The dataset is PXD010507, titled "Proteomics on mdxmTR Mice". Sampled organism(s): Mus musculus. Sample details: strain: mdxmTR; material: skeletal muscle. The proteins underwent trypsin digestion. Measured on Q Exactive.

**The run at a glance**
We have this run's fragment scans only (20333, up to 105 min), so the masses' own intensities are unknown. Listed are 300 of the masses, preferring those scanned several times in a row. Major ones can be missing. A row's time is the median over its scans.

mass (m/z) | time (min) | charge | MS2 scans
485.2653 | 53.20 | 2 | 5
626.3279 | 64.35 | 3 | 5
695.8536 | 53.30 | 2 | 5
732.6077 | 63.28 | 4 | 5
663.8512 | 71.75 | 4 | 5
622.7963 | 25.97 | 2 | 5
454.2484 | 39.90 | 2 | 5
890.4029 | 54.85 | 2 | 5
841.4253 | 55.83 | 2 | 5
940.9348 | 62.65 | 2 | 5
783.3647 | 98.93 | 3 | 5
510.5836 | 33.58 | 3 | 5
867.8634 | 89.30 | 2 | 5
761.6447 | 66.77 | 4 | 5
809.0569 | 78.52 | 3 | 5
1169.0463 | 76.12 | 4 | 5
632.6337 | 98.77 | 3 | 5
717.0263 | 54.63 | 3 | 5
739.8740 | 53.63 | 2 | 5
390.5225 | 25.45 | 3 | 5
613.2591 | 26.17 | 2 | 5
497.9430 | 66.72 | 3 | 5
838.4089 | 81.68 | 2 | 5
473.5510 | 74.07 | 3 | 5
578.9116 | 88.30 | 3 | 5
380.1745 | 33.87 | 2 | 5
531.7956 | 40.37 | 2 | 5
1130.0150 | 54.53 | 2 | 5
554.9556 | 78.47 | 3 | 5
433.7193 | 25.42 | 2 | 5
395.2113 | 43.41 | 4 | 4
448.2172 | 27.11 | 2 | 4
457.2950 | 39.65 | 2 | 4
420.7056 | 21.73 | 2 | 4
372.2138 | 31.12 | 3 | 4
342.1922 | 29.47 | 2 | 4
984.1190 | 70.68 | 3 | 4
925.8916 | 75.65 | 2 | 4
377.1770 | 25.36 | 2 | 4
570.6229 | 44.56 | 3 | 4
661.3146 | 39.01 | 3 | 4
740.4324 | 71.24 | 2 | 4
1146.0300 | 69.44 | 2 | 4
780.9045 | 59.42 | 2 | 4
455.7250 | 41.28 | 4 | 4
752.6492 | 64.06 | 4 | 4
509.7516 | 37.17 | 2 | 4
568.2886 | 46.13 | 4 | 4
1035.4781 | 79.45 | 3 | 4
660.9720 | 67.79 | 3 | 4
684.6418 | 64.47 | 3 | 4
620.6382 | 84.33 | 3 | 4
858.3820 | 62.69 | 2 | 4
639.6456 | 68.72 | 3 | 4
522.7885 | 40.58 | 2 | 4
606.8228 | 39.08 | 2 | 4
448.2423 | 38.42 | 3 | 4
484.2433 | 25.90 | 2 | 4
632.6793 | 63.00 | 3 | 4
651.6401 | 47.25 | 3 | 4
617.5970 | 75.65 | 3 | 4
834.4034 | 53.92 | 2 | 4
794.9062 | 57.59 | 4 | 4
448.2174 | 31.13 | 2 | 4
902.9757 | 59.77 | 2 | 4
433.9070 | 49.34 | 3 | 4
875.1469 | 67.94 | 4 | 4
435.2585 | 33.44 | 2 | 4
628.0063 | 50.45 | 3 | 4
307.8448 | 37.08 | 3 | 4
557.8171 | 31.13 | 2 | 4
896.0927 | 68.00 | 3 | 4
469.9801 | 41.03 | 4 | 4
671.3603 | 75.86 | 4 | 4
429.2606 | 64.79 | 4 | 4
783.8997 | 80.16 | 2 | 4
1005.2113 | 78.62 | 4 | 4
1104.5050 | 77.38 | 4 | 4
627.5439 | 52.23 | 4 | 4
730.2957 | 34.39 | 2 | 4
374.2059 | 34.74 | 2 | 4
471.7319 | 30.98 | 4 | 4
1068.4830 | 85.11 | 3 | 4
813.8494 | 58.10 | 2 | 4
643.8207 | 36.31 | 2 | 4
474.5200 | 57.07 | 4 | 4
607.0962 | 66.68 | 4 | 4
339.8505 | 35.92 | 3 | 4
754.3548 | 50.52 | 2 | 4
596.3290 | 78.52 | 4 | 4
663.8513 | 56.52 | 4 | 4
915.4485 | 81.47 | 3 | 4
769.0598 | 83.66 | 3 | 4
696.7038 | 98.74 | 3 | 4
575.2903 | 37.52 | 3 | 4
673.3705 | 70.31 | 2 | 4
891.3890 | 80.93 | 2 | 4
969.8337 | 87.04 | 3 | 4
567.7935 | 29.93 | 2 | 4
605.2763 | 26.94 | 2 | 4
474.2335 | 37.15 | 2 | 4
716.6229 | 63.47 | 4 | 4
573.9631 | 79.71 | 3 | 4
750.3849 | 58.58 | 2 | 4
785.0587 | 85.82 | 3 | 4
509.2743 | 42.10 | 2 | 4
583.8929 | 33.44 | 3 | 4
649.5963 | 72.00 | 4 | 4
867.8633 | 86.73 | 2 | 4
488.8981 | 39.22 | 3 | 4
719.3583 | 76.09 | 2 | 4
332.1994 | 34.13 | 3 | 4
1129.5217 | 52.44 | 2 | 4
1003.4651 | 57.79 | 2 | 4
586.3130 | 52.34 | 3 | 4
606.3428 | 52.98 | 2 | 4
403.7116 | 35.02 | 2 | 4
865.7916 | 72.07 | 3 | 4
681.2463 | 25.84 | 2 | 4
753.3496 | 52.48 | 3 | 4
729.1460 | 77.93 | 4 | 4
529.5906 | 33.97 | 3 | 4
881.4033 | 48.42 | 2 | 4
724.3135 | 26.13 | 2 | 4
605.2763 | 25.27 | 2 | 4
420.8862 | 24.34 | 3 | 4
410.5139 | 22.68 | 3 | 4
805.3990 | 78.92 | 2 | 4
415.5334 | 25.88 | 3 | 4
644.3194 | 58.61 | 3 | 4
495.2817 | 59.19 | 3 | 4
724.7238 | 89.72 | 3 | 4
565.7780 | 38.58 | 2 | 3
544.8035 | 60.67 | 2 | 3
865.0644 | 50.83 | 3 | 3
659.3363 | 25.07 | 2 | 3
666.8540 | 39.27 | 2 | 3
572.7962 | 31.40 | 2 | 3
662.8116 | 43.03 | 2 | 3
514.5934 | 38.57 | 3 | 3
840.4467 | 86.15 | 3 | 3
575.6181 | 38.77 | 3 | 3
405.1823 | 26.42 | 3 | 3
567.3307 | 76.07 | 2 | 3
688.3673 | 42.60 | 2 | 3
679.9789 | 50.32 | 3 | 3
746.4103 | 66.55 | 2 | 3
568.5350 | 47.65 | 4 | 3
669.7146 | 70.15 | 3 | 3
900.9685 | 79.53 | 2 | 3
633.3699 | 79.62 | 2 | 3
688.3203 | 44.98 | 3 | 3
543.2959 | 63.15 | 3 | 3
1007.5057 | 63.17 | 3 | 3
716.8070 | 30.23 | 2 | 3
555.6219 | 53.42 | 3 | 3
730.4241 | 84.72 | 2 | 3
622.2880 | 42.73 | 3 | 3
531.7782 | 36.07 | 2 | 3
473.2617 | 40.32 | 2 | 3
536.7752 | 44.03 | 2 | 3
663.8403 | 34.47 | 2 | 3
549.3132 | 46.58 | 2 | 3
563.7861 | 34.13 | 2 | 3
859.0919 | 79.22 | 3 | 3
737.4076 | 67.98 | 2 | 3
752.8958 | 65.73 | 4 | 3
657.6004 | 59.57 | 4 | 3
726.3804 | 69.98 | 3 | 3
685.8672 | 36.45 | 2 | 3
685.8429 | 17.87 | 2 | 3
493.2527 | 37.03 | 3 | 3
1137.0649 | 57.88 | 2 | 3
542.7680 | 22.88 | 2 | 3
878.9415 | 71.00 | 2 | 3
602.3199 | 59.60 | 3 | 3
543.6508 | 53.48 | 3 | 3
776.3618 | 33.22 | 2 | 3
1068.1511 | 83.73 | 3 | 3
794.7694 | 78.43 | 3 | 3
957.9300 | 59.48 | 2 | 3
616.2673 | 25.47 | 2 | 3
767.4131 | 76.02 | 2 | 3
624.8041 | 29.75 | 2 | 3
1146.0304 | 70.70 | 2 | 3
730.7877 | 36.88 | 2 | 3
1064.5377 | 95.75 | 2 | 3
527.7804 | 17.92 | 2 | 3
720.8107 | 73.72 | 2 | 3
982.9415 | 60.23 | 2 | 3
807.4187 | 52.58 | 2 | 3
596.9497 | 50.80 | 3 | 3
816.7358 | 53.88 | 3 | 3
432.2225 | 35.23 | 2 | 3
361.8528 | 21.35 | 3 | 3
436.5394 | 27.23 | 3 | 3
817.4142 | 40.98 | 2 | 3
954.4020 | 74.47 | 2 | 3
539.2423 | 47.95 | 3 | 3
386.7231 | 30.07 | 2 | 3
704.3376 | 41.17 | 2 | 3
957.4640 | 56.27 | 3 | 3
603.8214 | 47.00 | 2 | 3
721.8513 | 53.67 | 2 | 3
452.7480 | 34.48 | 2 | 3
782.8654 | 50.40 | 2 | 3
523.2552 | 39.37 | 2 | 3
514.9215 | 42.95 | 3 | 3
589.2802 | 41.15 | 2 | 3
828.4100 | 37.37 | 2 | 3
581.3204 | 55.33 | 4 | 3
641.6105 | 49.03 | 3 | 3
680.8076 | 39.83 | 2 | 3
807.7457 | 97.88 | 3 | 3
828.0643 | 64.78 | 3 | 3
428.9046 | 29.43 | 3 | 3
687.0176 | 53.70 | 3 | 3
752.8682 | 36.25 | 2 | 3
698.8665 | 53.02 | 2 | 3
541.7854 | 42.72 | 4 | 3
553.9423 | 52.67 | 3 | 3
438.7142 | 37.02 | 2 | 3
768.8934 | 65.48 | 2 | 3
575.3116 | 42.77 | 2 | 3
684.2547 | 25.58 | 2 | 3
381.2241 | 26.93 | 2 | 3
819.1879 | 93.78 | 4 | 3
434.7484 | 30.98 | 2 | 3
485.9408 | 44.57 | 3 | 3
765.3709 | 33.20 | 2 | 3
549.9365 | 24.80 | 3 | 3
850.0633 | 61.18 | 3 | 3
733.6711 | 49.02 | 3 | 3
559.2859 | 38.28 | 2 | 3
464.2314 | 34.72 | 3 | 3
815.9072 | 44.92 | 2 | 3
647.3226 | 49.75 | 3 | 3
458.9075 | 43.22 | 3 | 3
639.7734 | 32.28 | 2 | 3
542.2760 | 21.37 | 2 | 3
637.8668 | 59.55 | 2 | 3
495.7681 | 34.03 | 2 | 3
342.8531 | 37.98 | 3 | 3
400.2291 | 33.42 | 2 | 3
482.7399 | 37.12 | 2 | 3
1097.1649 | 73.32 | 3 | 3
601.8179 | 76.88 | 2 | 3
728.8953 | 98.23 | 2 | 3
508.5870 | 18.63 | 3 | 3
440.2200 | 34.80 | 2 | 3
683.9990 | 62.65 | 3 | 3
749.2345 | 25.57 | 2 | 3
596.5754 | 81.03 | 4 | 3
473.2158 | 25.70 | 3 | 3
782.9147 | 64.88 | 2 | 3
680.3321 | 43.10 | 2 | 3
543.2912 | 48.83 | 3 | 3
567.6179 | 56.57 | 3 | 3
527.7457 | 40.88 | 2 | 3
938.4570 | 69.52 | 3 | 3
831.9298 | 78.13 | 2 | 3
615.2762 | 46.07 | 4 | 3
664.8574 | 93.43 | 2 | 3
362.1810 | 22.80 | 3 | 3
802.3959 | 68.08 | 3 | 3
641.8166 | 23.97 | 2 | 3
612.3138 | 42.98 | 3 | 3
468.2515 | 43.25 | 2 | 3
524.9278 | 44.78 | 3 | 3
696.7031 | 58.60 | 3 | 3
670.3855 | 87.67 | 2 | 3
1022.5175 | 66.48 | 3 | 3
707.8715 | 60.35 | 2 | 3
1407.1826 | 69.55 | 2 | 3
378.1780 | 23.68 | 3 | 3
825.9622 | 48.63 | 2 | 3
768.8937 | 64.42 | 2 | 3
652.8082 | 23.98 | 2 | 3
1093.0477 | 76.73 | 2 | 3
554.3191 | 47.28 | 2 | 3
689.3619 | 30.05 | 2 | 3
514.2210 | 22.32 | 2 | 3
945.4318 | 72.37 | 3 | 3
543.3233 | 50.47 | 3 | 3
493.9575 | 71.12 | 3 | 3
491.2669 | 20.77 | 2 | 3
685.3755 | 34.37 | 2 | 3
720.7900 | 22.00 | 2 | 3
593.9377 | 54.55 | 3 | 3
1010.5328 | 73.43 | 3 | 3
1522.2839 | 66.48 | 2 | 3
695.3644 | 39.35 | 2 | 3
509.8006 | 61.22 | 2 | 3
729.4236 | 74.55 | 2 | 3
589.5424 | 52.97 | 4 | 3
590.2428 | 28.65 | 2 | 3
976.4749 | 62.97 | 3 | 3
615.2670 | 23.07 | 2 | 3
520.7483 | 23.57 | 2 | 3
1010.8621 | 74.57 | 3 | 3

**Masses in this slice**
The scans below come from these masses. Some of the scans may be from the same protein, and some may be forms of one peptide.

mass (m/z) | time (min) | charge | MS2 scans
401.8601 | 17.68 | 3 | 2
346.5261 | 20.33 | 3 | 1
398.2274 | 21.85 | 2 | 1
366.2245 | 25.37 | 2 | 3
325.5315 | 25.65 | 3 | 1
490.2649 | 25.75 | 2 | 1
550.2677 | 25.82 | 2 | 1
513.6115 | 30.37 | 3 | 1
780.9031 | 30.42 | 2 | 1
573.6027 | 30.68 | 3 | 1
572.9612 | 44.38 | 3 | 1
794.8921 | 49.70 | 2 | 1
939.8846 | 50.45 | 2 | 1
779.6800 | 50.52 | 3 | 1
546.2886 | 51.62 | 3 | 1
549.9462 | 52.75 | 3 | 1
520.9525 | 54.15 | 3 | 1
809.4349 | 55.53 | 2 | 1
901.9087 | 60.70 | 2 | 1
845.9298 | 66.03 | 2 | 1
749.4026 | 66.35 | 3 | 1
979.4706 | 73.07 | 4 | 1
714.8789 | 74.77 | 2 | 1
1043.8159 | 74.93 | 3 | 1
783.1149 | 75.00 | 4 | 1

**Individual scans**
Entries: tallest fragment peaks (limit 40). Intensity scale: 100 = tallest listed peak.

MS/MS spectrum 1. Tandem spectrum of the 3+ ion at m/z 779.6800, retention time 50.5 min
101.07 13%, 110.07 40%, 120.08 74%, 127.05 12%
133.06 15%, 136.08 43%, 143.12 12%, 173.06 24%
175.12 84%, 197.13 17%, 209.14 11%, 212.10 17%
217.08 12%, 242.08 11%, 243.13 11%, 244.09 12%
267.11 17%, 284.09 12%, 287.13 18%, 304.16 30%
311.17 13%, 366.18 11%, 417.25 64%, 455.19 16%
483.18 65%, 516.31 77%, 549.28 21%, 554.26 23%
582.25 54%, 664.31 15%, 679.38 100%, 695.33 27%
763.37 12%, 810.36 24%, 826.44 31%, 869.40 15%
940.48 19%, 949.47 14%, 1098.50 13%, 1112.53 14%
Best candidate: TDEHVIDQGDDGDNFYVIER [firm, 99%]
Protein: cAMP-dependent protein kinase type II-alpha regulatory subunit (Prkar2a, Q8K1M3)
Peak assignments: 175.12 -> y1 +R, 304.16 -> y2 +E, 417.25 -> y3 +I, 516.31 -> y4 +V, 679.38 -> y5 +Y, 826.44 -> y6 +F, 940.48 -> y7 +N, 1112.53 -> y9 +GD, 217.08 -> b2 +TD, 483.18 -> b4 +EH, 582.25 -> b5 +V, 695.33 -> b6 +I, 810.36 -> b7 +D, 287.13 -> y2-NH3, 455.19 -> a4, 554.26 -> a5, 173.06 -> int. GD, 243.13 -> int. IE, 244.09 -> int. DQ, 267.11 -> int. EH, 366.18 -> int. EHV, 101.07 -> Q immonium, 110.07 -> H immonium, 120.08 -> F immonium, 136.08 -> Y immonium

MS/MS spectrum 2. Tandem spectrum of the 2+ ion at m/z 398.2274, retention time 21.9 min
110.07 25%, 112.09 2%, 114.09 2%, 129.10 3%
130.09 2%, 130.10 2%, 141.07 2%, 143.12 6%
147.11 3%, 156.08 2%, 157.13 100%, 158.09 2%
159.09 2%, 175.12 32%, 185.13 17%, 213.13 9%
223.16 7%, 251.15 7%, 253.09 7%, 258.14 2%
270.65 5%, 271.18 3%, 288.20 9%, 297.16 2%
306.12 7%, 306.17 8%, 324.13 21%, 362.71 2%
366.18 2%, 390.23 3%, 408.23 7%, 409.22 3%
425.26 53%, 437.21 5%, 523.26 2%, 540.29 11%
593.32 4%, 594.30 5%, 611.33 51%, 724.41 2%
Best candidate: AIADHIR [firm, 99%]
Protein: Malate dehydrogenase, cytoplasmic (Mdh1, P14152)
Peak assignments: 175.12 -> y1 +R, 288.20 -> y2 +I, 425.26 -> y3 +H, 540.29 -> y4 +D, 270.65 -> y4(2+), 611.33 -> y5 +A, 306.17 -> y5(2+), 724.41 -> y6 +I, 362.71 -> y6(2+), 185.13 -> b2 +AI, 158.09 -> y1-NH3, 271.18 -> y2-NH3, 408.23 -> y3-NH3, 523.26 -> y4-NH3, 593.32 -> y5-H2O, 594.30 -> y5-NH3, 297.16 -> y5-H2O(2+), 157.13 -> a2, 223.16 -> int. HI-CO, 251.15 -> int. HI, 253.09 -> int. DH, 324.13 -> int. ADH, 366.18 -> int. DHI, 437.21 -> int. IADH, 110.07 -> H immonium, 112.09 -> R-NH3 immonium

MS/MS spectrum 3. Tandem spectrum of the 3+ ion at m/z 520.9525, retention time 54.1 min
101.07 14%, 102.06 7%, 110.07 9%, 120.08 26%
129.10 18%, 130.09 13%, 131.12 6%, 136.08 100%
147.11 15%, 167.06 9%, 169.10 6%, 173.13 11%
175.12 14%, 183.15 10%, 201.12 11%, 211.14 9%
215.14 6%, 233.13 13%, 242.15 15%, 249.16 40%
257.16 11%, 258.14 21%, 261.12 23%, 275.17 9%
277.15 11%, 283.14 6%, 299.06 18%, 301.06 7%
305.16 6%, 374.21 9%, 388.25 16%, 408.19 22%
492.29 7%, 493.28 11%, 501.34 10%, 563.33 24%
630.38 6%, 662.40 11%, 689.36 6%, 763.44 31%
Best candidate: IPYFPANQEILQK [firm, 99%]
Protein: Adenylosuccinate synthetase isozyme 1 (Adss1, P28650)
Peak assignments: 147.11 -> y1 +K, 275.17 -> y2 +Q, 388.25 -> y3 +L, 501.34 -> y4 +I, 630.38 -> y5 +E, 211.14 -> b2 +IP, 374.21 -> b3 +Y, 689.36 -> b6 +FPA, 129.10 -> y1-H2O, 130.09 -> y1-NH3, 257.16 -> y2-H2O, 258.14 -> y2-NH3, 183.15 -> a2, 169.10 -> int. PA, 233.13 -> int. PY-CO, 242.15 -> int. LQ, 261.12 -> int. PY, 283.14 -> int. PAN, 408.19 -> int. PYF, 101.07 -> Q immonium, 102.06 -> E immonium, 120.08 -> F immonium, 136.08 -> Y immonium
Probably co-isolated: YLTVAAVFR, 2+, precursor 520.30. Ions: 175.12 -> y1, 277.15 -> b2, 492.29 -> y4, 563.33 -> y5, 662.40 -> y6, 763.44 -> y7

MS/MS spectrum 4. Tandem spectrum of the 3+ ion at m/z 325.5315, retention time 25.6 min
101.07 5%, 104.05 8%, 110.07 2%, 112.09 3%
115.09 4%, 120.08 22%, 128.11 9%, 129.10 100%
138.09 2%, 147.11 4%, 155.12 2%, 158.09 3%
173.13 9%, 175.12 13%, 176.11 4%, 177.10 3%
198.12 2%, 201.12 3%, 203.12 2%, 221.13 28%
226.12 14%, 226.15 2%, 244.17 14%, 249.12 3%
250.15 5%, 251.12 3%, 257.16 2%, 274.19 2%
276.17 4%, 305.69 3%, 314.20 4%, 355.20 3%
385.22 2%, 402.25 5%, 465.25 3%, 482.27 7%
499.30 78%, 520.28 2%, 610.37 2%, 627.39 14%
Best candidate: VTFKPQVR [firm, 99%]
Protein: Caveolae-associated protein 4 (Cavin4, A2AMM0)
Peak assignments: 175.12 -> y1 +R, 274.19 -> y2 +V, 402.25 -> y3 +Q, 499.30 -> y4 +P, 250.15 -> y4(2+), 627.39 -> y5 +K, 314.20 -> y5(2+), 201.12 -> b2 +VT, 158.09 -> y1-NH3, 257.16 -> y2-NH3, 385.22 -> y3-NH3, 482.27 -> y4-NH3, 610.37 -> y5-NH3, 305.69 -> y5-NH3(2+), 173.13 -> a2, 198.12 -> int. PQ-CO, 221.13 -> int. TF-CO, 226.12 -> int. PQ, 226.15 -> int. KP, 249.12 -> int. TF, 276.17 -> int. FK, 101.07 -> Q immonium, 112.09 -> R-NH3 immonium, 120.08 -> F immonium

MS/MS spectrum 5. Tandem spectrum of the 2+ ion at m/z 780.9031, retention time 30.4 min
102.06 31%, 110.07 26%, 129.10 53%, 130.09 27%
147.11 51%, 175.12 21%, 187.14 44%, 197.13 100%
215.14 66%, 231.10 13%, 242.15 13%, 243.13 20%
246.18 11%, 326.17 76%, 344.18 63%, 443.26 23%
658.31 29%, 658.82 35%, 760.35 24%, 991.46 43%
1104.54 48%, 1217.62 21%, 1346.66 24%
Best candidate: LTEIINTQHENVK + a sodium ion in place of a proton (+21.982 Da) (site open) [good, 90%]
Protein: Glycerol-3-phosphate dehydrogenase [NAD(+)], cytoplasmic (Gpd1, P13707)
Peak assignments: 147.11 -> y1 +K, 246.18 -> y2 +V, 991.46 -> y8, 1104.54 -> y9 +I, 1217.62 -> y10 +I, 1346.66 -> y11 +E, 215.14 -> b2 +LT, 344.18 -> b3 +E, 658.31 -> b11(2+), 129.10 -> y1-H2O, 130.09 -> y1-NH3, 197.13 -> b2-H2O, 326.17 -> b3-H2O, 187.14 -> a2, 231.10 -> int. TE, 243.13 -> int. EI, 102.06 -> E immonium, 110.07 -> H immonium, 658.82 -> b11(2+)+i

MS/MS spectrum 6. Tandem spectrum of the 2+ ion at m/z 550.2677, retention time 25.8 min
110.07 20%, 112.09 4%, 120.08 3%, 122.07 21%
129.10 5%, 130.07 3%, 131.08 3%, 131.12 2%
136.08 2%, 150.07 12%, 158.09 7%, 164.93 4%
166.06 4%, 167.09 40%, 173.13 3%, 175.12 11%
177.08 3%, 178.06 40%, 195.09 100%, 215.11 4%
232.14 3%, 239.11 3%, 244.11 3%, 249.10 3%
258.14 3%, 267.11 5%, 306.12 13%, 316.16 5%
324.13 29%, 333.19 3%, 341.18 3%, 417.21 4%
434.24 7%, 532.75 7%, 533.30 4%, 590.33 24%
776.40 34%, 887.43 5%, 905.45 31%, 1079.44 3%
Best candidate: GHEWGVTTGR [firm, 99%]
Protein: Adenylosuccinate synthetase isozyme 1 (Adss1, P28650)
Peak assignments: 175.12 -> y1 +R, 232.14 -> y2 +G, 333.19 -> y3 +T, 434.24 -> y4 +T, 533.30 -> y5 +V, 590.33 -> y6 +G, 776.40 -> y7 +W, 905.45 -> y8 +E, 195.09 -> b2 +GH, 324.13 -> b3 +E, 158.09 -> y1-NH3, 215.11 -> y2-NH3, 316.16 -> y3-NH3, 417.21 -> y4-NH3, 887.43 -> y8-H2O, 177.08 -> b2-H2O, 306.12 -> b3-H2O, 167.09 -> a2, 239.11 -> int. HE-CO, 244.11 -> int. WG, 249.10 -> int. HE-H2O, 258.14 -> int. GVT, 267.11 -> int. HE, 110.07 -> H immonium, 112.09 -> R-NH3 immonium

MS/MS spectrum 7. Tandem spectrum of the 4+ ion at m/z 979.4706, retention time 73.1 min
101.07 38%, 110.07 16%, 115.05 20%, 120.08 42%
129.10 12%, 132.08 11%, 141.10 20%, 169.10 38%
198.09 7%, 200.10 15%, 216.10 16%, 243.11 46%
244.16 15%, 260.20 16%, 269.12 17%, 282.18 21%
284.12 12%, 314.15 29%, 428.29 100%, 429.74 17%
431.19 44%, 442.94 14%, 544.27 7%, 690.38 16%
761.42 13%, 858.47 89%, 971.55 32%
Best candidate: GGQAQATQGYLEDEHAGAHAEEAFFNTILPAFDPALK [good, 90%]
Protein: C->U-editing enzyme APOBEC-2 (Apobec2, Q9WV35)
Peak assignments: 260.20 -> y2 +LK, 428.29 -> y4 +PA, 690.38 -> y6 +FD, 761.42 -> y7 +A, 858.47 -> y8 +P, 429.74 -> y8(2+), 971.55 -> y9 +L, 115.05 -> b2 +GG, 243.11 -> b3 +Q, 314.15 -> b4 +A, 129.10 -> y1-H2O, 141.10 -> int. PA-CO, 169.10 -> int. PA, 198.09 -> int. NT-H2O, 200.10 -> int. QA, 216.10 -> int. NT, 282.18 -> int. LPA, 284.12 -> int. DPA, 431.19 -> int. PAFD, 101.07 -> Q immonium, 110.07 -> H immonium, 120.08 -> F immonium

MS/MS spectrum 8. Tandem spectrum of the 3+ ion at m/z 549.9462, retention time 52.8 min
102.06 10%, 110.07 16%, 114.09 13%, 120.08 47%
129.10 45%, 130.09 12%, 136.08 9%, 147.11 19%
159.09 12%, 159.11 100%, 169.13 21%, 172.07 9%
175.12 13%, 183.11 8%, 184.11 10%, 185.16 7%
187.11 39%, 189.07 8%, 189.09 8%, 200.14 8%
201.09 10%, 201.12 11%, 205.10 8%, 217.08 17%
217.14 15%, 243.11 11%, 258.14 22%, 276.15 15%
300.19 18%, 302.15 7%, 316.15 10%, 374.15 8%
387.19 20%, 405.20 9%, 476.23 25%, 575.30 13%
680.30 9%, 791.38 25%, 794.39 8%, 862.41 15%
Best candidate: SVLMGANIASEVAEEK [firm, 99%]
Protein: Glycerol-3-phosphate dehydrogenase [NAD(+)], cytoplasmic (Gpd1, P13707)
Peak assignments: 147.11 -> y1 +K, 276.15 -> y2 +E, 405.20 -> y3 +E, 476.23 -> y4 +A, 575.30 -> y5 +V, 791.38 -> y7 +SE, 862.41 -> y8 +A, 187.11 -> b2 +SV, 300.19 -> b3 +L, 129.10 -> y1-H2O, 130.09 -> y1-NH3, 258.14 -> y2-H2O, 387.19 -> y3-H2O, 159.11 -> a2, 189.07 -> int. MG, 189.09 -> int. SE-CO, 201.09 -> int. AE, 217.08 -> int. SE, 243.11 -> int. GAN, 302.15 -> int. LMG, 316.15 -> int. SEV, 374.15 -> int. MGAN, 102.06 -> E immonium

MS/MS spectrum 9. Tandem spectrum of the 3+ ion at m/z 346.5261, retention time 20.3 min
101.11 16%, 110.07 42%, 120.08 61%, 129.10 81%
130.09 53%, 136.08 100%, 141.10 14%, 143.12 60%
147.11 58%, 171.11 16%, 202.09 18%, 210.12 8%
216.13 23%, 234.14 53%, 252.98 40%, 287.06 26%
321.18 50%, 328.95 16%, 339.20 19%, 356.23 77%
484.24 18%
Best candidate: KGIGPTYSSK [firm, 99%]
Protein: Adenylosuccinate synthetase isozyme 1 (Adss1, P28650)
Peak assignments: 147.11 -> y1 +K, 234.14 -> y2 +S, 321.18 -> y3 +S, 484.24 -> y4 +Y, 356.23 -> b4, 129.10 -> y1-H2O, 130.09 -> y1-NH3, 216.13 -> y2-H2O, 141.10 -> b3-H2O(2+), 339.20 -> b4-NH3, 101.11 -> a1, 143.12 -> int. GI-CO, 171.11 -> int. GI, 136.08 -> Y immonium

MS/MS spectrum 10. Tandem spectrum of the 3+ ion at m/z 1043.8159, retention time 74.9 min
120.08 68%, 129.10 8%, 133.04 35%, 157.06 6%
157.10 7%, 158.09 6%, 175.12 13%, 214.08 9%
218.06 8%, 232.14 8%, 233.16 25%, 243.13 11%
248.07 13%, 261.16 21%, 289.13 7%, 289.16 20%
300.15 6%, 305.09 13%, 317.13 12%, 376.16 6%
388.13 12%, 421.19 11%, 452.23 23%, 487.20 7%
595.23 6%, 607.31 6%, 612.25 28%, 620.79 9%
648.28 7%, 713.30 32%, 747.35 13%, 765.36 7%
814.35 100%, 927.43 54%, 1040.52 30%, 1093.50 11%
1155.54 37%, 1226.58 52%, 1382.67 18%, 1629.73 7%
Best candidate: LFC[+57.0215]SGTVSSATFLESC[+57.0215]GVADLITTC[+57.0215]YGGR [firm, 99%]
Protein: Glycerol-3-phosphate dehydrogenase [NAD(+)], cytoplasmic (Gpd1, P13707)
Peak assignments: 175.12 -> y1 +R, 232.14 -> y2 +G, 289.16 -> y3 +G, 452.23 -> y4 +Y, 612.25 -> y5 +C[+57.0215], 713.30 -> y6 +T, 814.35 -> y7 +T, 927.43 -> y8 +I, 1040.52 -> y9 +L, 1155.54 -> y10 +D, 1226.58 -> y11 +A, 1382.67 -> y13 +GV, 1629.73 -> y15 +SC[+57.0215], 261.16 -> b2 +LF, 421.19 -> b3 +C[+57.0215], 765.36 -> b7, 158.09 -> y1-NH3, 595.23 -> y5-NH3, 648.28 -> b6-H2O, 747.35 -> b7-H2O, 1093.50 -> b11-H2O, 233.16 -> a2, 129.10 -> int. GV-CO, 157.10 -> int. GV, 218.06 -> int. C[+57.0215]G, 243.13 -> int. LE, 248.07 -> int. C[+57.0215]S, 300.15 -> int. ADL, 305.09 -> int. C[+57.0215]SG, 317.13 -> int. C[+57.0215]GV, 120.08 -> F immonium, 133.04 -> C(cam) immonium

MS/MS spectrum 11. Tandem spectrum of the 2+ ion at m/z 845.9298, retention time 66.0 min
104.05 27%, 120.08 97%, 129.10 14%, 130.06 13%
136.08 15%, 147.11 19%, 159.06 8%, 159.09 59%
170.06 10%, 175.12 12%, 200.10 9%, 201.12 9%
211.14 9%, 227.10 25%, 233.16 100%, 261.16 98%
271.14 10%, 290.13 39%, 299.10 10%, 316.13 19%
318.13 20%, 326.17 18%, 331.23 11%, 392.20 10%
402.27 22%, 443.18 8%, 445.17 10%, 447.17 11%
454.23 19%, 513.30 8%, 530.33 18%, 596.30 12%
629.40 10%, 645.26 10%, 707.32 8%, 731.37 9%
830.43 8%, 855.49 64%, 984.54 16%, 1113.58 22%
Best candidate: LFMWEEPEVQAALK [firm, 99%]
Protein: C->U-editing enzyme APOBEC-2 (Apobec2, Q9WV35)
Peak assignments: 147.11 -> y1 +K, 331.23 -> y3 +AL, 402.27 -> y4 +A, 530.33 -> y5 +Q, 629.40 -> y6 +V, 855.49 -> y8 +PE, 984.54 -> y9 +E, 1113.58 -> y10 +E, 261.16 -> b2 +LF, 392.20 -> b3 +M, 707.32 -> b5 +WE, 129.10 -> y1-H2O, 513.30 -> y5-NH3, 233.16 -> a2, 200.10 -> int. QA, 227.10 -> int. EP, 271.14 -> int. QAA, 290.13 -> int. MW-CO, 316.13 -> int. WE, 318.13 -> int. MW, 326.17 -> int. PEV, 445.17 -> int. WEE, 447.17 -> int. MWE, 454.23 -> int. PEVQ, 596.30 -> int. PEVQAA, 104.05 -> M immonium, 120.08 -> F immonium, 159.09 -> W immonium

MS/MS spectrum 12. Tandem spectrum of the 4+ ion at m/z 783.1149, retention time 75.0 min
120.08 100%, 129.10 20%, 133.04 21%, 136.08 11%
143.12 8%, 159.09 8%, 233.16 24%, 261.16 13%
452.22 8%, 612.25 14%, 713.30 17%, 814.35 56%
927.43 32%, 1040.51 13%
Same neutral mass as scan 10, in a different charge state and at about the same time. The peaks in common include that scan's b2, y4, y5, y6, y7, y8 and y9.
Best candidate: LFC[+57.0215]SGTVSSATFLESC[+57.0215]GVADLITTC[+57.0215]YGGR [good, 90%]
Protein: Glycerol-3-phosphate dehydrogenase [NAD(+)], cytoplasmic (Gpd1, P13707)
Peak assignments: 452.22 -> y4, 612.25 -> y5 +C[+57.0215], 713.30 -> y6 +T, 814.35 -> y7 +T, 927.43 -> y8 +I, 1040.51 -> y9 +L, 261.16 -> b2 +LF, 233.16 -> a2, 120.08 -> F immonium, 133.04 -> C(cam) immonium, 136.08 -> Y immonium

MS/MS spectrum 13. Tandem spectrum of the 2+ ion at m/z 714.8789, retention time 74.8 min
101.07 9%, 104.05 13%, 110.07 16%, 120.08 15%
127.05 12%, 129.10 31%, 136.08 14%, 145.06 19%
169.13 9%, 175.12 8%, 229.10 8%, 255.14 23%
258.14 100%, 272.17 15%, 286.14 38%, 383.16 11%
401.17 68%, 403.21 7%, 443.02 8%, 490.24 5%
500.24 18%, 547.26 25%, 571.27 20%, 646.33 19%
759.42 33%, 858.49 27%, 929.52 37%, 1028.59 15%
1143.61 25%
Best candidate: [+57.0215]-DLDVAVLVGSMPR [fair, 70%]
Protein: Malate dehydrogenase, cytoplasmic (Mdh1, P14152), if the peptide is right
Peak assignments: 175.12 -> y1 +R, 272.17 -> y2 +P, 403.21 -> y3 +M, 490.24 -> y4 +S, 547.26 -> y5 +G, 646.33 -> y6 +V, 759.42 -> y7 +L, 858.49 -> y8 +V, 929.52 -> y9 +A, 1028.59 -> y10 +V, 1143.61 -> y11 +D, 286.14 -> b2 +[+57.0215]-DL, 401.17 -> b3 +D, 500.24 -> b4 +V, 571.27 -> b5 +A, 255.14 -> y2-NH3, 383.16 -> b3-H2O, 145.06 -> a1, 258.14 -> a2, 229.10 -> int. MP, 104.05 -> M immonium

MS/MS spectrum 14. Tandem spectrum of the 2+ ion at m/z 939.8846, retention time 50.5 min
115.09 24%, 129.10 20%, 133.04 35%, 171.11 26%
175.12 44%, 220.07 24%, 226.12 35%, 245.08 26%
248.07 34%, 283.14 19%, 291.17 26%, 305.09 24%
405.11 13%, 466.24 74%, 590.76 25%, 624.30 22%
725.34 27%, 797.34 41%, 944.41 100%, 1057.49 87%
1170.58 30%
Best candidate: C[+57.0215]SGC[+57.0215]DEIIFSEDYQR [firm, 99%]
Protein: LIM and cysteine-rich domains protein 1 (Lmcd1, Q8VEE1)
Peak assignments: 175.12 -> y1 +R, 466.24 -> y3 +YQ, 797.34 -> y6 +SED, 944.41 -> y7 +F, 1057.49 -> y8 +I, 1170.58 -> y9 +I, 248.07 -> b2 +C[+57.0215]S, 305.09 -> b3 +G, 133.04 -> a1, 220.07 -> a2, 245.08 -> int. DE, 405.11 -> int. C[+57.0215]DE

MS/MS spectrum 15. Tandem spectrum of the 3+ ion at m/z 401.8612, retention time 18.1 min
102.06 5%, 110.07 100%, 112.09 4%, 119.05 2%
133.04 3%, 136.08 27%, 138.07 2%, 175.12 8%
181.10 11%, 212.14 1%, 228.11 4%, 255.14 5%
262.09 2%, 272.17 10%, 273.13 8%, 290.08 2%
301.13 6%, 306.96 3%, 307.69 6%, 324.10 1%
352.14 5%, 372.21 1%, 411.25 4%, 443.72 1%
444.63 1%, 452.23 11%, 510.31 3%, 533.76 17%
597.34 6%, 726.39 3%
Best candidate: HYC[+57.0215]ESVRPR [firm, 99%]
Protein: LIM and cysteine-rich domains protein 1 (Lmcd1, Q8VEE1)
Peak assignments: 175.12 -> y1 +R, 272.17 -> y2 +P, 307.69 -> y5(2+) +SVR, 372.21 -> y6(2+) +E, 452.23 -> y7(2+) +C[+57.0215], 533.76 -> y8(2+) +Y, 301.13 -> b2 +HY, 255.14 -> y2-NH3, 411.25 -> y3-NH3, 510.31 -> y4-NH3, 597.34 -> y5-NH3, 726.39 -> y6-NH3, 443.72 -> y7-NH3(2+), 273.13 -> a2, 262.09 -> int. C[+57.0215]E-CO, 290.08 -> int. C[+57.0215]E, 324.10 -> int. YC[+57.0215], 102.06 -> E immonium, 110.07 -> H immonium, 112.09 -> R-NH3 immonium, 133.04 -> C(cam) immonium, 136.08 -> Y immonium

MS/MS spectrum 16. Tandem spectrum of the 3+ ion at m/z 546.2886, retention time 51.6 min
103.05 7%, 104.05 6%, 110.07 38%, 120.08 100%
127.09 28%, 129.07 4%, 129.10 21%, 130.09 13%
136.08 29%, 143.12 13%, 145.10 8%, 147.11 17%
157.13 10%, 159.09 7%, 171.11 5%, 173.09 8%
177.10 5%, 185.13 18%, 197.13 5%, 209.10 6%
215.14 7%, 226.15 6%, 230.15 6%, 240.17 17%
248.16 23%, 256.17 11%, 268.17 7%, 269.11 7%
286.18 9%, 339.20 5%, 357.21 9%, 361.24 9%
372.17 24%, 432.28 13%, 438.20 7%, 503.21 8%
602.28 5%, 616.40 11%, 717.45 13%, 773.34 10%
Best candidate: YAHMVNGFTALALTK [firm, 99%]
Protein: Adenylosuccinate synthetase isozyme 1 (Adss1, P28650)
Peak assignments: 147.11 -> y1 +K, 248.16 -> y2 +T, 361.24 -> y3 +L, 432.28 -> y4 +A, 616.40 -> y6 +AL, 717.45 -> y7 +T, 372.17 -> b3 +YAH, 503.21 -> b4 +M, 602.28 -> b5 +V, 773.34 -> b7 +NG, 129.10 -> y1-H2O, 130.09 -> y1-NH3, 230.15 -> y2-H2O, 145.10 -> int. TA-CO, 157.13 -> int. AL-CO, 173.09 -> int. TA, 185.13 -> int. AL, 197.13 -> int. LT-H2O, 209.10 -> int. AH, 215.14 -> int. LT, 256.17 -> int. ALA, 268.17 -> int. TAL-H2O, 269.11 -> int. HM, 286.18 -> int. TAL, 357.21 -> int. TALA, 104.05 -> M immonium, 110.07 -> H immonium, 120.08 -> F immonium, 136.08 -> Y immonium

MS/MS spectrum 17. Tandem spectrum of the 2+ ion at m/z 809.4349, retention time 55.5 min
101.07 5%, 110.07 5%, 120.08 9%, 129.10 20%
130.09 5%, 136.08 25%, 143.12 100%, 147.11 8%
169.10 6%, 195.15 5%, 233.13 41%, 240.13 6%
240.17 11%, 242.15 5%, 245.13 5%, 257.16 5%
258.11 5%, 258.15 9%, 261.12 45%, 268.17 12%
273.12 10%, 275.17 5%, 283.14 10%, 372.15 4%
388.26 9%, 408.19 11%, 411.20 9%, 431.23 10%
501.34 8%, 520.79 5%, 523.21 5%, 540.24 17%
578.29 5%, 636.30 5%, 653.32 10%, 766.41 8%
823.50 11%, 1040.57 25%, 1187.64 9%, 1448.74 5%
Compared with scan 3, the neutral mass is about 57.02 Da heavier. The peaks in common include that scan's y1, y2, y3 and y4. Shifted by that mass: that scan's b2 to 268.17, b3 to 431.23.
Best candidate: [+57.0215]-IPYFPANQEILQK [fair, 70%]
Protein: Adenylosuccinate synthetase isozyme 1 (Adss1, P28650), if the peptide is right
Peak assignments: 147.11 -> y1 +K, 275.17 -> y2 +Q, 388.26 -> y3 +L, 501.34 -> y4 +I, 1040.57 -> y9, 520.79 -> y9(2+), 1187.64 -> y10 +F, 268.17 -> b2 +[+57.0215]-IP, 431.23 -> b3 +Y, 578.29 -> b4 +F, 129.10 -> y1-H2O, 130.09 -> y1-NH3, 257.16 -> y2-H2O, 258.15 -> y2-NH3, 143.12 -> a1, 240.17 -> a2, 169.10 -> int. PA, 233.13 -> int. PY-CO, 242.15 -> int. LQ, 245.13 -> int. FP, 258.11 -> int. QE, 261.12 -> int. PY, 283.14 -> int. PAN, 372.15 -> int. NQE, 408.19 -> int. PYF, 411.20 -> int. PANQ, 540.24 -> int. PANQE, 653.32 -> int. PANQEI, 101.07 -> Q immonium, 120.08 -> F immonium, 136.08 -> Y immonium

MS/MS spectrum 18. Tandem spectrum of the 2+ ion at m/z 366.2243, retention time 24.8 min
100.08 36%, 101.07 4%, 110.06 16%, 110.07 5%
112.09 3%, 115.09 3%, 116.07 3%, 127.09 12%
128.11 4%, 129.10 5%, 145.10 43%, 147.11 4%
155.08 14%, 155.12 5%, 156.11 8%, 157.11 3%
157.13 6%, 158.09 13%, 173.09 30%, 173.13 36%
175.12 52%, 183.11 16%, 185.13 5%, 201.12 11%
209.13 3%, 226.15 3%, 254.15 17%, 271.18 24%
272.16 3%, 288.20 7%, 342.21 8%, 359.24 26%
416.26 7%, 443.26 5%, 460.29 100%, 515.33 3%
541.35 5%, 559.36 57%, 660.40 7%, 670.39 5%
Best candidate: ALSTALR [firm, 99%]
Protein: Retinal guanylyl cyclase 1 (Gucy2e, P52785)
Peak assignments: 175.12 -> y1 +R, 288.20 -> y2 +L, 359.24 -> y3 +A, 460.29 -> y4 +T, 660.40 -> y6 +LS, 185.13 -> b2 +AL, 272.16 -> b3 +S, 157.11 -> y1-H2O, 158.09 -> y1-NH3, 271.18 -> y2-NH3, 342.21 -> y3-NH3, 443.26 -> y4-NH3, 254.15 -> b3-H2O, 157.13 -> a2, 145.10 -> int. TA-CO, 155.08 -> int. TA-H2O, 173.09 -> int. TA, 173.13 -> int. LS-CO, 183.11 -> int. LS-H2O, 201.12 -> int. LS, 112.09 -> R-NH3 immonium

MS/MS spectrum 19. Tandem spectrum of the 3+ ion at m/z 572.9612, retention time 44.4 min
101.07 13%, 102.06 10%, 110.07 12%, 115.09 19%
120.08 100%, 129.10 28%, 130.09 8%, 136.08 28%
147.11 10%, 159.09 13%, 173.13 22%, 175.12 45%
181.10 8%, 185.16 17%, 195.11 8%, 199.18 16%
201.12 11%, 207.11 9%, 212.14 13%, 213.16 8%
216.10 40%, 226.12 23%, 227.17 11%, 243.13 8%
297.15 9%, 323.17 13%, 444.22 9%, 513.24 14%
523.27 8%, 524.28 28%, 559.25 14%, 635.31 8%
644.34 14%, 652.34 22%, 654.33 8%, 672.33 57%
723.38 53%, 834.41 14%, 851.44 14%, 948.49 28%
Best candidate: KWEDLPPQAQSYVR [firm, 99%]
Protein: Adenylosuccinate synthetase isozyme 1 (Adss1, P28650)
Peak assignments: 175.12 -> y1 +R, 524.28 -> y4 +SYV, 652.34 -> y5 +Q, 723.38 -> y6 +A, 851.44 -> y7 +Q, 948.49 -> y8 +P, 523.27 -> y9(2+) +P, 444.22 -> b3 +KWE, 559.25 -> b4 +D, 672.33 -> b5 +L, 635.31 -> y5-NH3, 834.41 -> y7-NH3, 654.33 -> b5-H2O, 644.34 -> a5, 195.11 -> int. PP, 216.10 -> int. QS, 226.12 -> int. PQ, 297.15 -> int. PQA, 323.17 -> int. PPQ, 101.07 -> Q immonium, 102.06 -> E immonium, 136.08 -> Y immonium, 159.09 -> W immonium

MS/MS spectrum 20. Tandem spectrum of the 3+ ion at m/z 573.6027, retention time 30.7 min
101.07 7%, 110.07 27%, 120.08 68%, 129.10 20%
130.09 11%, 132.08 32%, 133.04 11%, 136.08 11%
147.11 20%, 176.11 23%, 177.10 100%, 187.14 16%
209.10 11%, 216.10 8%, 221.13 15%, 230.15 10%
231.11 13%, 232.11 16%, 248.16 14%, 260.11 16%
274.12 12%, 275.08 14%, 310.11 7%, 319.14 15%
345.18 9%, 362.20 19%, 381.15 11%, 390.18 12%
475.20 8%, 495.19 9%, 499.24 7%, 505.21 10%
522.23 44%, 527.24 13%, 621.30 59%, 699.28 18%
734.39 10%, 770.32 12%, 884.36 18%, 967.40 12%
Best candidate: [+57.0215]-FNAHGDANTIVC[+57.0215]NTK [fair, 70%]
Protein: Galectin-1 (Lgals1, P16045), if the peptide is right
Peak assignments: 147.11 -> y1 +K, 248.16 -> y2 +T, 362.20 -> y3 +N, 522.23 -> y4 +C[+57.0215], 621.30 -> y5 +V, 734.39 -> y6 +I, 319.14 -> b2 +[+57.0215]-FN, 390.18 -> b3 +A, 527.24 -> b4 +H, 699.28 -> b6 +GD, 770.32 -> b7 +A, 884.36 -> b8 +N, 129.10 -> y1-H2O, 130.09 -> y1-NH3, 230.15 -> y2-H2O, 345.18 -> y3-NH3, 505.21 -> y4-NH3, 967.40 -> b9-H2O, 177.10 -> a1, 499.24 -> a4, 209.10 -> int. AH, 216.10 -> int. NT, 260.11 -> int. VC[+57.0215], 275.08 -> int. C[+57.0215]N, 310.11 -> int. HGD, 381.15 -> int. AHGD, 475.20 -> int. VC[+57.0215]NT, 110.07 -> H immonium, 120.08 -> F immonium, 133.04 -> C(cam) immonium

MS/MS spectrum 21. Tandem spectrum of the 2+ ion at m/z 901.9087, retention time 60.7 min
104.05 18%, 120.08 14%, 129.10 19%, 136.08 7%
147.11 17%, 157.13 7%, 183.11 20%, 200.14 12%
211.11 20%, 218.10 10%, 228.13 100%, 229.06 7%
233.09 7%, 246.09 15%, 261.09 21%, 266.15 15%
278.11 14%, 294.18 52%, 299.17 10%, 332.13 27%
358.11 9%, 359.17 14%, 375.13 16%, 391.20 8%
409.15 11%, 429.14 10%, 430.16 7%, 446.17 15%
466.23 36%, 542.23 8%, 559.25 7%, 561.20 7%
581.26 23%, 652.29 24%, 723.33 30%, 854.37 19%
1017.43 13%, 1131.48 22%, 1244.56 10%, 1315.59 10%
Best candidate: LNMEAINYMAADGDFK [firm, 99%]
Protein: Galectin-1 (Lgals1, P16045)
Peak assignments: 147.11 -> y1 +K, 294.18 -> y2 +F, 466.23 -> y4 +GD, 581.26 -> y5 +D, 652.29 -> y6 +A, 723.33 -> y7 +A, 854.37 -> y8 +M, 1017.43 -> y9 +Y, 1131.48 -> y10 +N, 1244.56 -> y11 +I, 1315.59 -> y12 +A, 228.13 -> b2 +LN, 359.17 -> b3 +M, 559.25 -> b5 +EA, 129.10 -> y1-H2O, 391.20 -> y3-H2O, 211.11 -> b2-NH3, 542.23 -> b5-NH3, 200.14 -> a2, 218.10 -> int. NM-CO, 233.09 -> int. ME-CO, 246.09 -> int. NM, 261.09 -> int. ME, 278.11 -> int. NY, 299.17 -> int. AIN, 332.13 -> int. MEA, 375.13 -> int. NME, 409.15 -> int. NYM, 446.17 -> int. NMEA, 104.05 -> M immonium, 120.08 -> F immonium, 136.08 -> Y immonium

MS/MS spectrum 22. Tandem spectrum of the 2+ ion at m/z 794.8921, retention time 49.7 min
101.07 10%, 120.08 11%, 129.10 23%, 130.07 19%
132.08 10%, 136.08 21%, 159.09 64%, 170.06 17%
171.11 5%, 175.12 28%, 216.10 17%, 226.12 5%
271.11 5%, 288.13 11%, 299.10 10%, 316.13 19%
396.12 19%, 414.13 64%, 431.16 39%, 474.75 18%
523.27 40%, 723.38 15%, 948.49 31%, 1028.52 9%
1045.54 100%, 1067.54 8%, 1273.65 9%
Against scan 19, the neutral mass is about 128.09 Da lighter. Shared peaks include that scan's y1, y6, y8 and y9(2+). Moved by the same mass: that scan's b3 to 316.13 (b2 here), b4 to 431.16 (b3 here).
Best candidate: WEDLPPQAQSYVR [firm, 99%]
Protein: Adenylosuccinate synthetase isozyme 1 (Adss1, P28650)
Peak assignments: 175.12 -> y1 +R, 723.38 -> y6, 948.49 -> y8 +PQ, 474.75 -> y8(2+), 1045.54 -> y9 +P, 523.27 -> y9(2+), 1273.65 -> y11 +DL, 316.13 -> b2 +WE, 431.16 -> b3 +D, 1028.52 -> y9-NH3, 288.13 -> a2, 226.12 -> int. PQ, 101.07 -> Q immonium, 136.08 -> Y immonium, 159.09 -> W immonium

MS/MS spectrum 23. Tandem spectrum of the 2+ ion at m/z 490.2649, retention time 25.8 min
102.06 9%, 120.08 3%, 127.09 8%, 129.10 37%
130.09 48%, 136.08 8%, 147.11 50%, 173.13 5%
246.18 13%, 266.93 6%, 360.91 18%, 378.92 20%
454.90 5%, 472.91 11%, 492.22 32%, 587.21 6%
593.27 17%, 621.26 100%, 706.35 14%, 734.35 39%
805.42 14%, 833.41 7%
Best candidate: [-17.0265]-QTFFNLVK [tentative, 40%]; RGYLEDVK [speculative, 25%]
Another sequence also explains some of the peaks.
Protein: Dynein axonemal heavy chain 3 (Dnah3, Q8BW94), if the peptide is right
Peak assignments for the first candidate: 147.11 -> y1 +K, 246.18 -> y2 +V, 621.26 -> b5, 734.35 -> b6 +L, 833.41 -> b7 +V, 129.10 -> y1-H2O, 130.09 -> y1-NH3, 593.27 -> a5, 706.35 -> a6, 805.42 -> a7, 120.08 -> F immonium

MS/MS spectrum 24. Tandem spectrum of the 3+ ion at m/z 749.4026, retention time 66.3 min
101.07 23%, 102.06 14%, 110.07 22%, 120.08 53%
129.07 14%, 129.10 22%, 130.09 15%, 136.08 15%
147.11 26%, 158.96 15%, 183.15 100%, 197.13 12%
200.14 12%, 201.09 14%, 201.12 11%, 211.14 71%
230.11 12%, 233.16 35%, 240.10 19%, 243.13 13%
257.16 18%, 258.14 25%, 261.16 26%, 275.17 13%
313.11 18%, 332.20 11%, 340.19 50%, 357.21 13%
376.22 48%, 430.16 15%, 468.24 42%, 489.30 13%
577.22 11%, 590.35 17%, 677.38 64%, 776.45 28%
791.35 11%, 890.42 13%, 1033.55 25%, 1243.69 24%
Best candidate: IFAENDTVIPLEQVSTLTQK [firm, 99%]
Protein: Carboxymethylenebutenolidase homolog (Cmbl, Q8R1G2)
Peak assignments: 147.11 -> y1 +K, 275.17 -> y2 +Q, 376.22 -> y3 +T, 489.30 -> y4 +L, 590.35 -> y5 +T, 677.38 -> y6 +S, 776.45 -> y7 +V, 1033.55 -> y9 +EQ, 1243.69 -> y11 +PL, 261.16 -> b2 +IF, 332.20 -> b3 +A, 791.35 -> b7, 890.42 -> b8 +V, 129.10 -> y1-H2O, 130.09 -> y1-NH3, 257.16 -> y2-H2O, 258.14 -> y2-NH3, 233.16 -> a2, 183.15 -> int. IP-CO, 201.09 -> int. AE, 201.12 -> int. TV, 211.14 -> int. IP, 230.11 -> int. TQ, 243.13 -> int. LE, 340.19 -> int. PLE, 430.16 -> int. AEND, 468.24 -> int. PLEQ, 101.07 -> Q immonium, 102.06 -> E immonium, 120.08 -> F immonium

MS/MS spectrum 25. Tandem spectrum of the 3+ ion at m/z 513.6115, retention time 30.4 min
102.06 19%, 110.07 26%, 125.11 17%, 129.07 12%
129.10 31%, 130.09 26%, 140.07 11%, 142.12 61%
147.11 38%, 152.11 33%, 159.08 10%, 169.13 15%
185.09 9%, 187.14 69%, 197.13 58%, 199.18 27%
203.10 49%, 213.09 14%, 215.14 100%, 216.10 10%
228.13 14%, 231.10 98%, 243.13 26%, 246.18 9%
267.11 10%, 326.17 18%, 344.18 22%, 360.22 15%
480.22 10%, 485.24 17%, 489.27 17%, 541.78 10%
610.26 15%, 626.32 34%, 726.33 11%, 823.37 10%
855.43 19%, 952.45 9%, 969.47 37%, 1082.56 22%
Relative to scan 5, the neutral mass is about 21.98 Da lighter. Shared peaks include that scan's b2, b3, y1 and y2. Moved by the same mass: that scan's y8 to 969.47, y9 to 1082.56.
Best candidate: LTEIINTQHENVK [firm, 99%]
Protein: Glycerol-3-phosphate dehydrogenase [NAD(+)], cytoplasmic (Gpd1, P13707)
Peak assignments: 147.11 -> y1 +K, 246.18 -> y2 +V, 360.22 -> y3 +N, 489.27 -> y4 +E, 626.32 -> y5 +H, 855.43 -> y7 +TQ, 969.47 -> y8 +N, 485.24 -> y8(2+), 1082.56 -> y9 +I, 541.78 -> y9(2+), 215.14 -> b2 +LT, 344.18 -> b3 +E, 129.10 -> y1-H2O, 130.09 -> y1-NH3, 952.45 -> y8-NH3, 197.13 -> b2-H2O, 326.17 -> b3-H2O, 187.14 -> a2, 203.10 -> int. TE-CO, 213.09 -> int. TE-H2O, 216.10 -> int. NT, 228.13 -> int. IN, 231.10 -> int. TE, 243.13 -> int. EI, 267.11 -> int. HE, 480.22 -> int. HENV, 102.06 -> E immonium, 110.07 -> H immonium

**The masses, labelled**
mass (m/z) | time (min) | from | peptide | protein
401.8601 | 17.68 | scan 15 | HYC[+57.0215]ESVRPR | Lmcd1
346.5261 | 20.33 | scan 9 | KGIGPTYSSK | Adss1
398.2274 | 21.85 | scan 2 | AIADHIR | Mdh1
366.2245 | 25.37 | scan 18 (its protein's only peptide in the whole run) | ALSTALR | Gucy2e (rests on one peptide)
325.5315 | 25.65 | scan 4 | VTFKPQVR | Cavin4
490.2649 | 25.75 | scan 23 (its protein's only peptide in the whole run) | [-17.0265]-QTFFNLVK (only a guess) | Dnah3, if the peptide is right (rests on one peptide)
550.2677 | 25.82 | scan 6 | GHEWGVTTGR | Adss1
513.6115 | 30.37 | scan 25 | LTEIINTQHENVK | Gpd1
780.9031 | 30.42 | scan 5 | LTEIINTQHENVK with a sodium ion in place of a proton (+21.982 Da) (unlocalised) | Gpd1
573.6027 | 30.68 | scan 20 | [+57.0215]-FNAHGDANTIVC[+57.0215]NTK (uncertain) | Lgals1, if the peptide is right
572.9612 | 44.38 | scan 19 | KWEDLPPQAQSYVR | Adss1
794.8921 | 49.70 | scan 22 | WEDLPPQAQSYVR | Adss1
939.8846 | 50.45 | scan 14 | C[+57.0215]SGC[+57.0215]DEIIFSEDYQR | Lmcd1
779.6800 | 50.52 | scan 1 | TDEHVIDQGDDGDNFYVIER | Prkar2a
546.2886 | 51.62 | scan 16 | YAHMVNGFTALALTK | Adss1
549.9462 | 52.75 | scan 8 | SVLMGANIASEVAEEK | Gpd1
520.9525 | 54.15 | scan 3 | IPYFPANQEILQK | Adss1
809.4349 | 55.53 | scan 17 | [+57.0215]-IPYFPANQEILQK (uncertain) | Adss1, if the peptide is right
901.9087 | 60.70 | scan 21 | LNMEAINYMAADGDFK | Lgals1
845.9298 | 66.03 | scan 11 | LFMWEEPEVQAALK | Apobec2
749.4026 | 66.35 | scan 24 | IFAENDTVIPLEQVSTLTQK | Cmbl
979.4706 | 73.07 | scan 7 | GGQAQATQGYLEDEHAGAHAEEAFFNTILPAFDPALK | Apobec2
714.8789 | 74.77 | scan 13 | [+57.0215]-DLDVAVLVGSMPR (uncertain) | Mdh1, if the peptide is right
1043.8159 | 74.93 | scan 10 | LFC[+57.0215]SGTVSSATFLESC[+57.0215]GVADLITTC[+57.0215]YGGR | Gpd1
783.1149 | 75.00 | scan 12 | LFC[+57.0215]SGTVSSATFLESC[+57.0215]GVADLITTC[+57.0215]YGGR | Gpd1

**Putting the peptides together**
- Scans 3, 6, 9, 16, 19 and 22: 6 peptides of Adenylosuccinate synthetase isozyme 1 (Adss1, P28650). These scans cover residues 165-174, 326-335, 349-363, 386-398 and 418-431 of its 457 residues. Scan 17 may belong here too.
- Scans 5, 8, 10, 12 and 25: 3 peptides of Glycerol-3-phosphate dehydrogenase [NAD(+)], cytoplasmic (Gpd1, P13707). These scans cover residues 50-62, 145-160 and 241-269 of its 349 residues.
- Scans 7 and 11: 2 peptides of C->U-editing enzyme APOBEC-2 (Apobec2, Q9WV35). These scans cover residues 80-116 and 154-167 of its 224 residues.
- Scans 14 and 15: 2 peptides of LIM and cysteine-rich domains protein 1 (Lmcd1, Q8VEE1). These scans cover residues 299-322 of its 365 residues.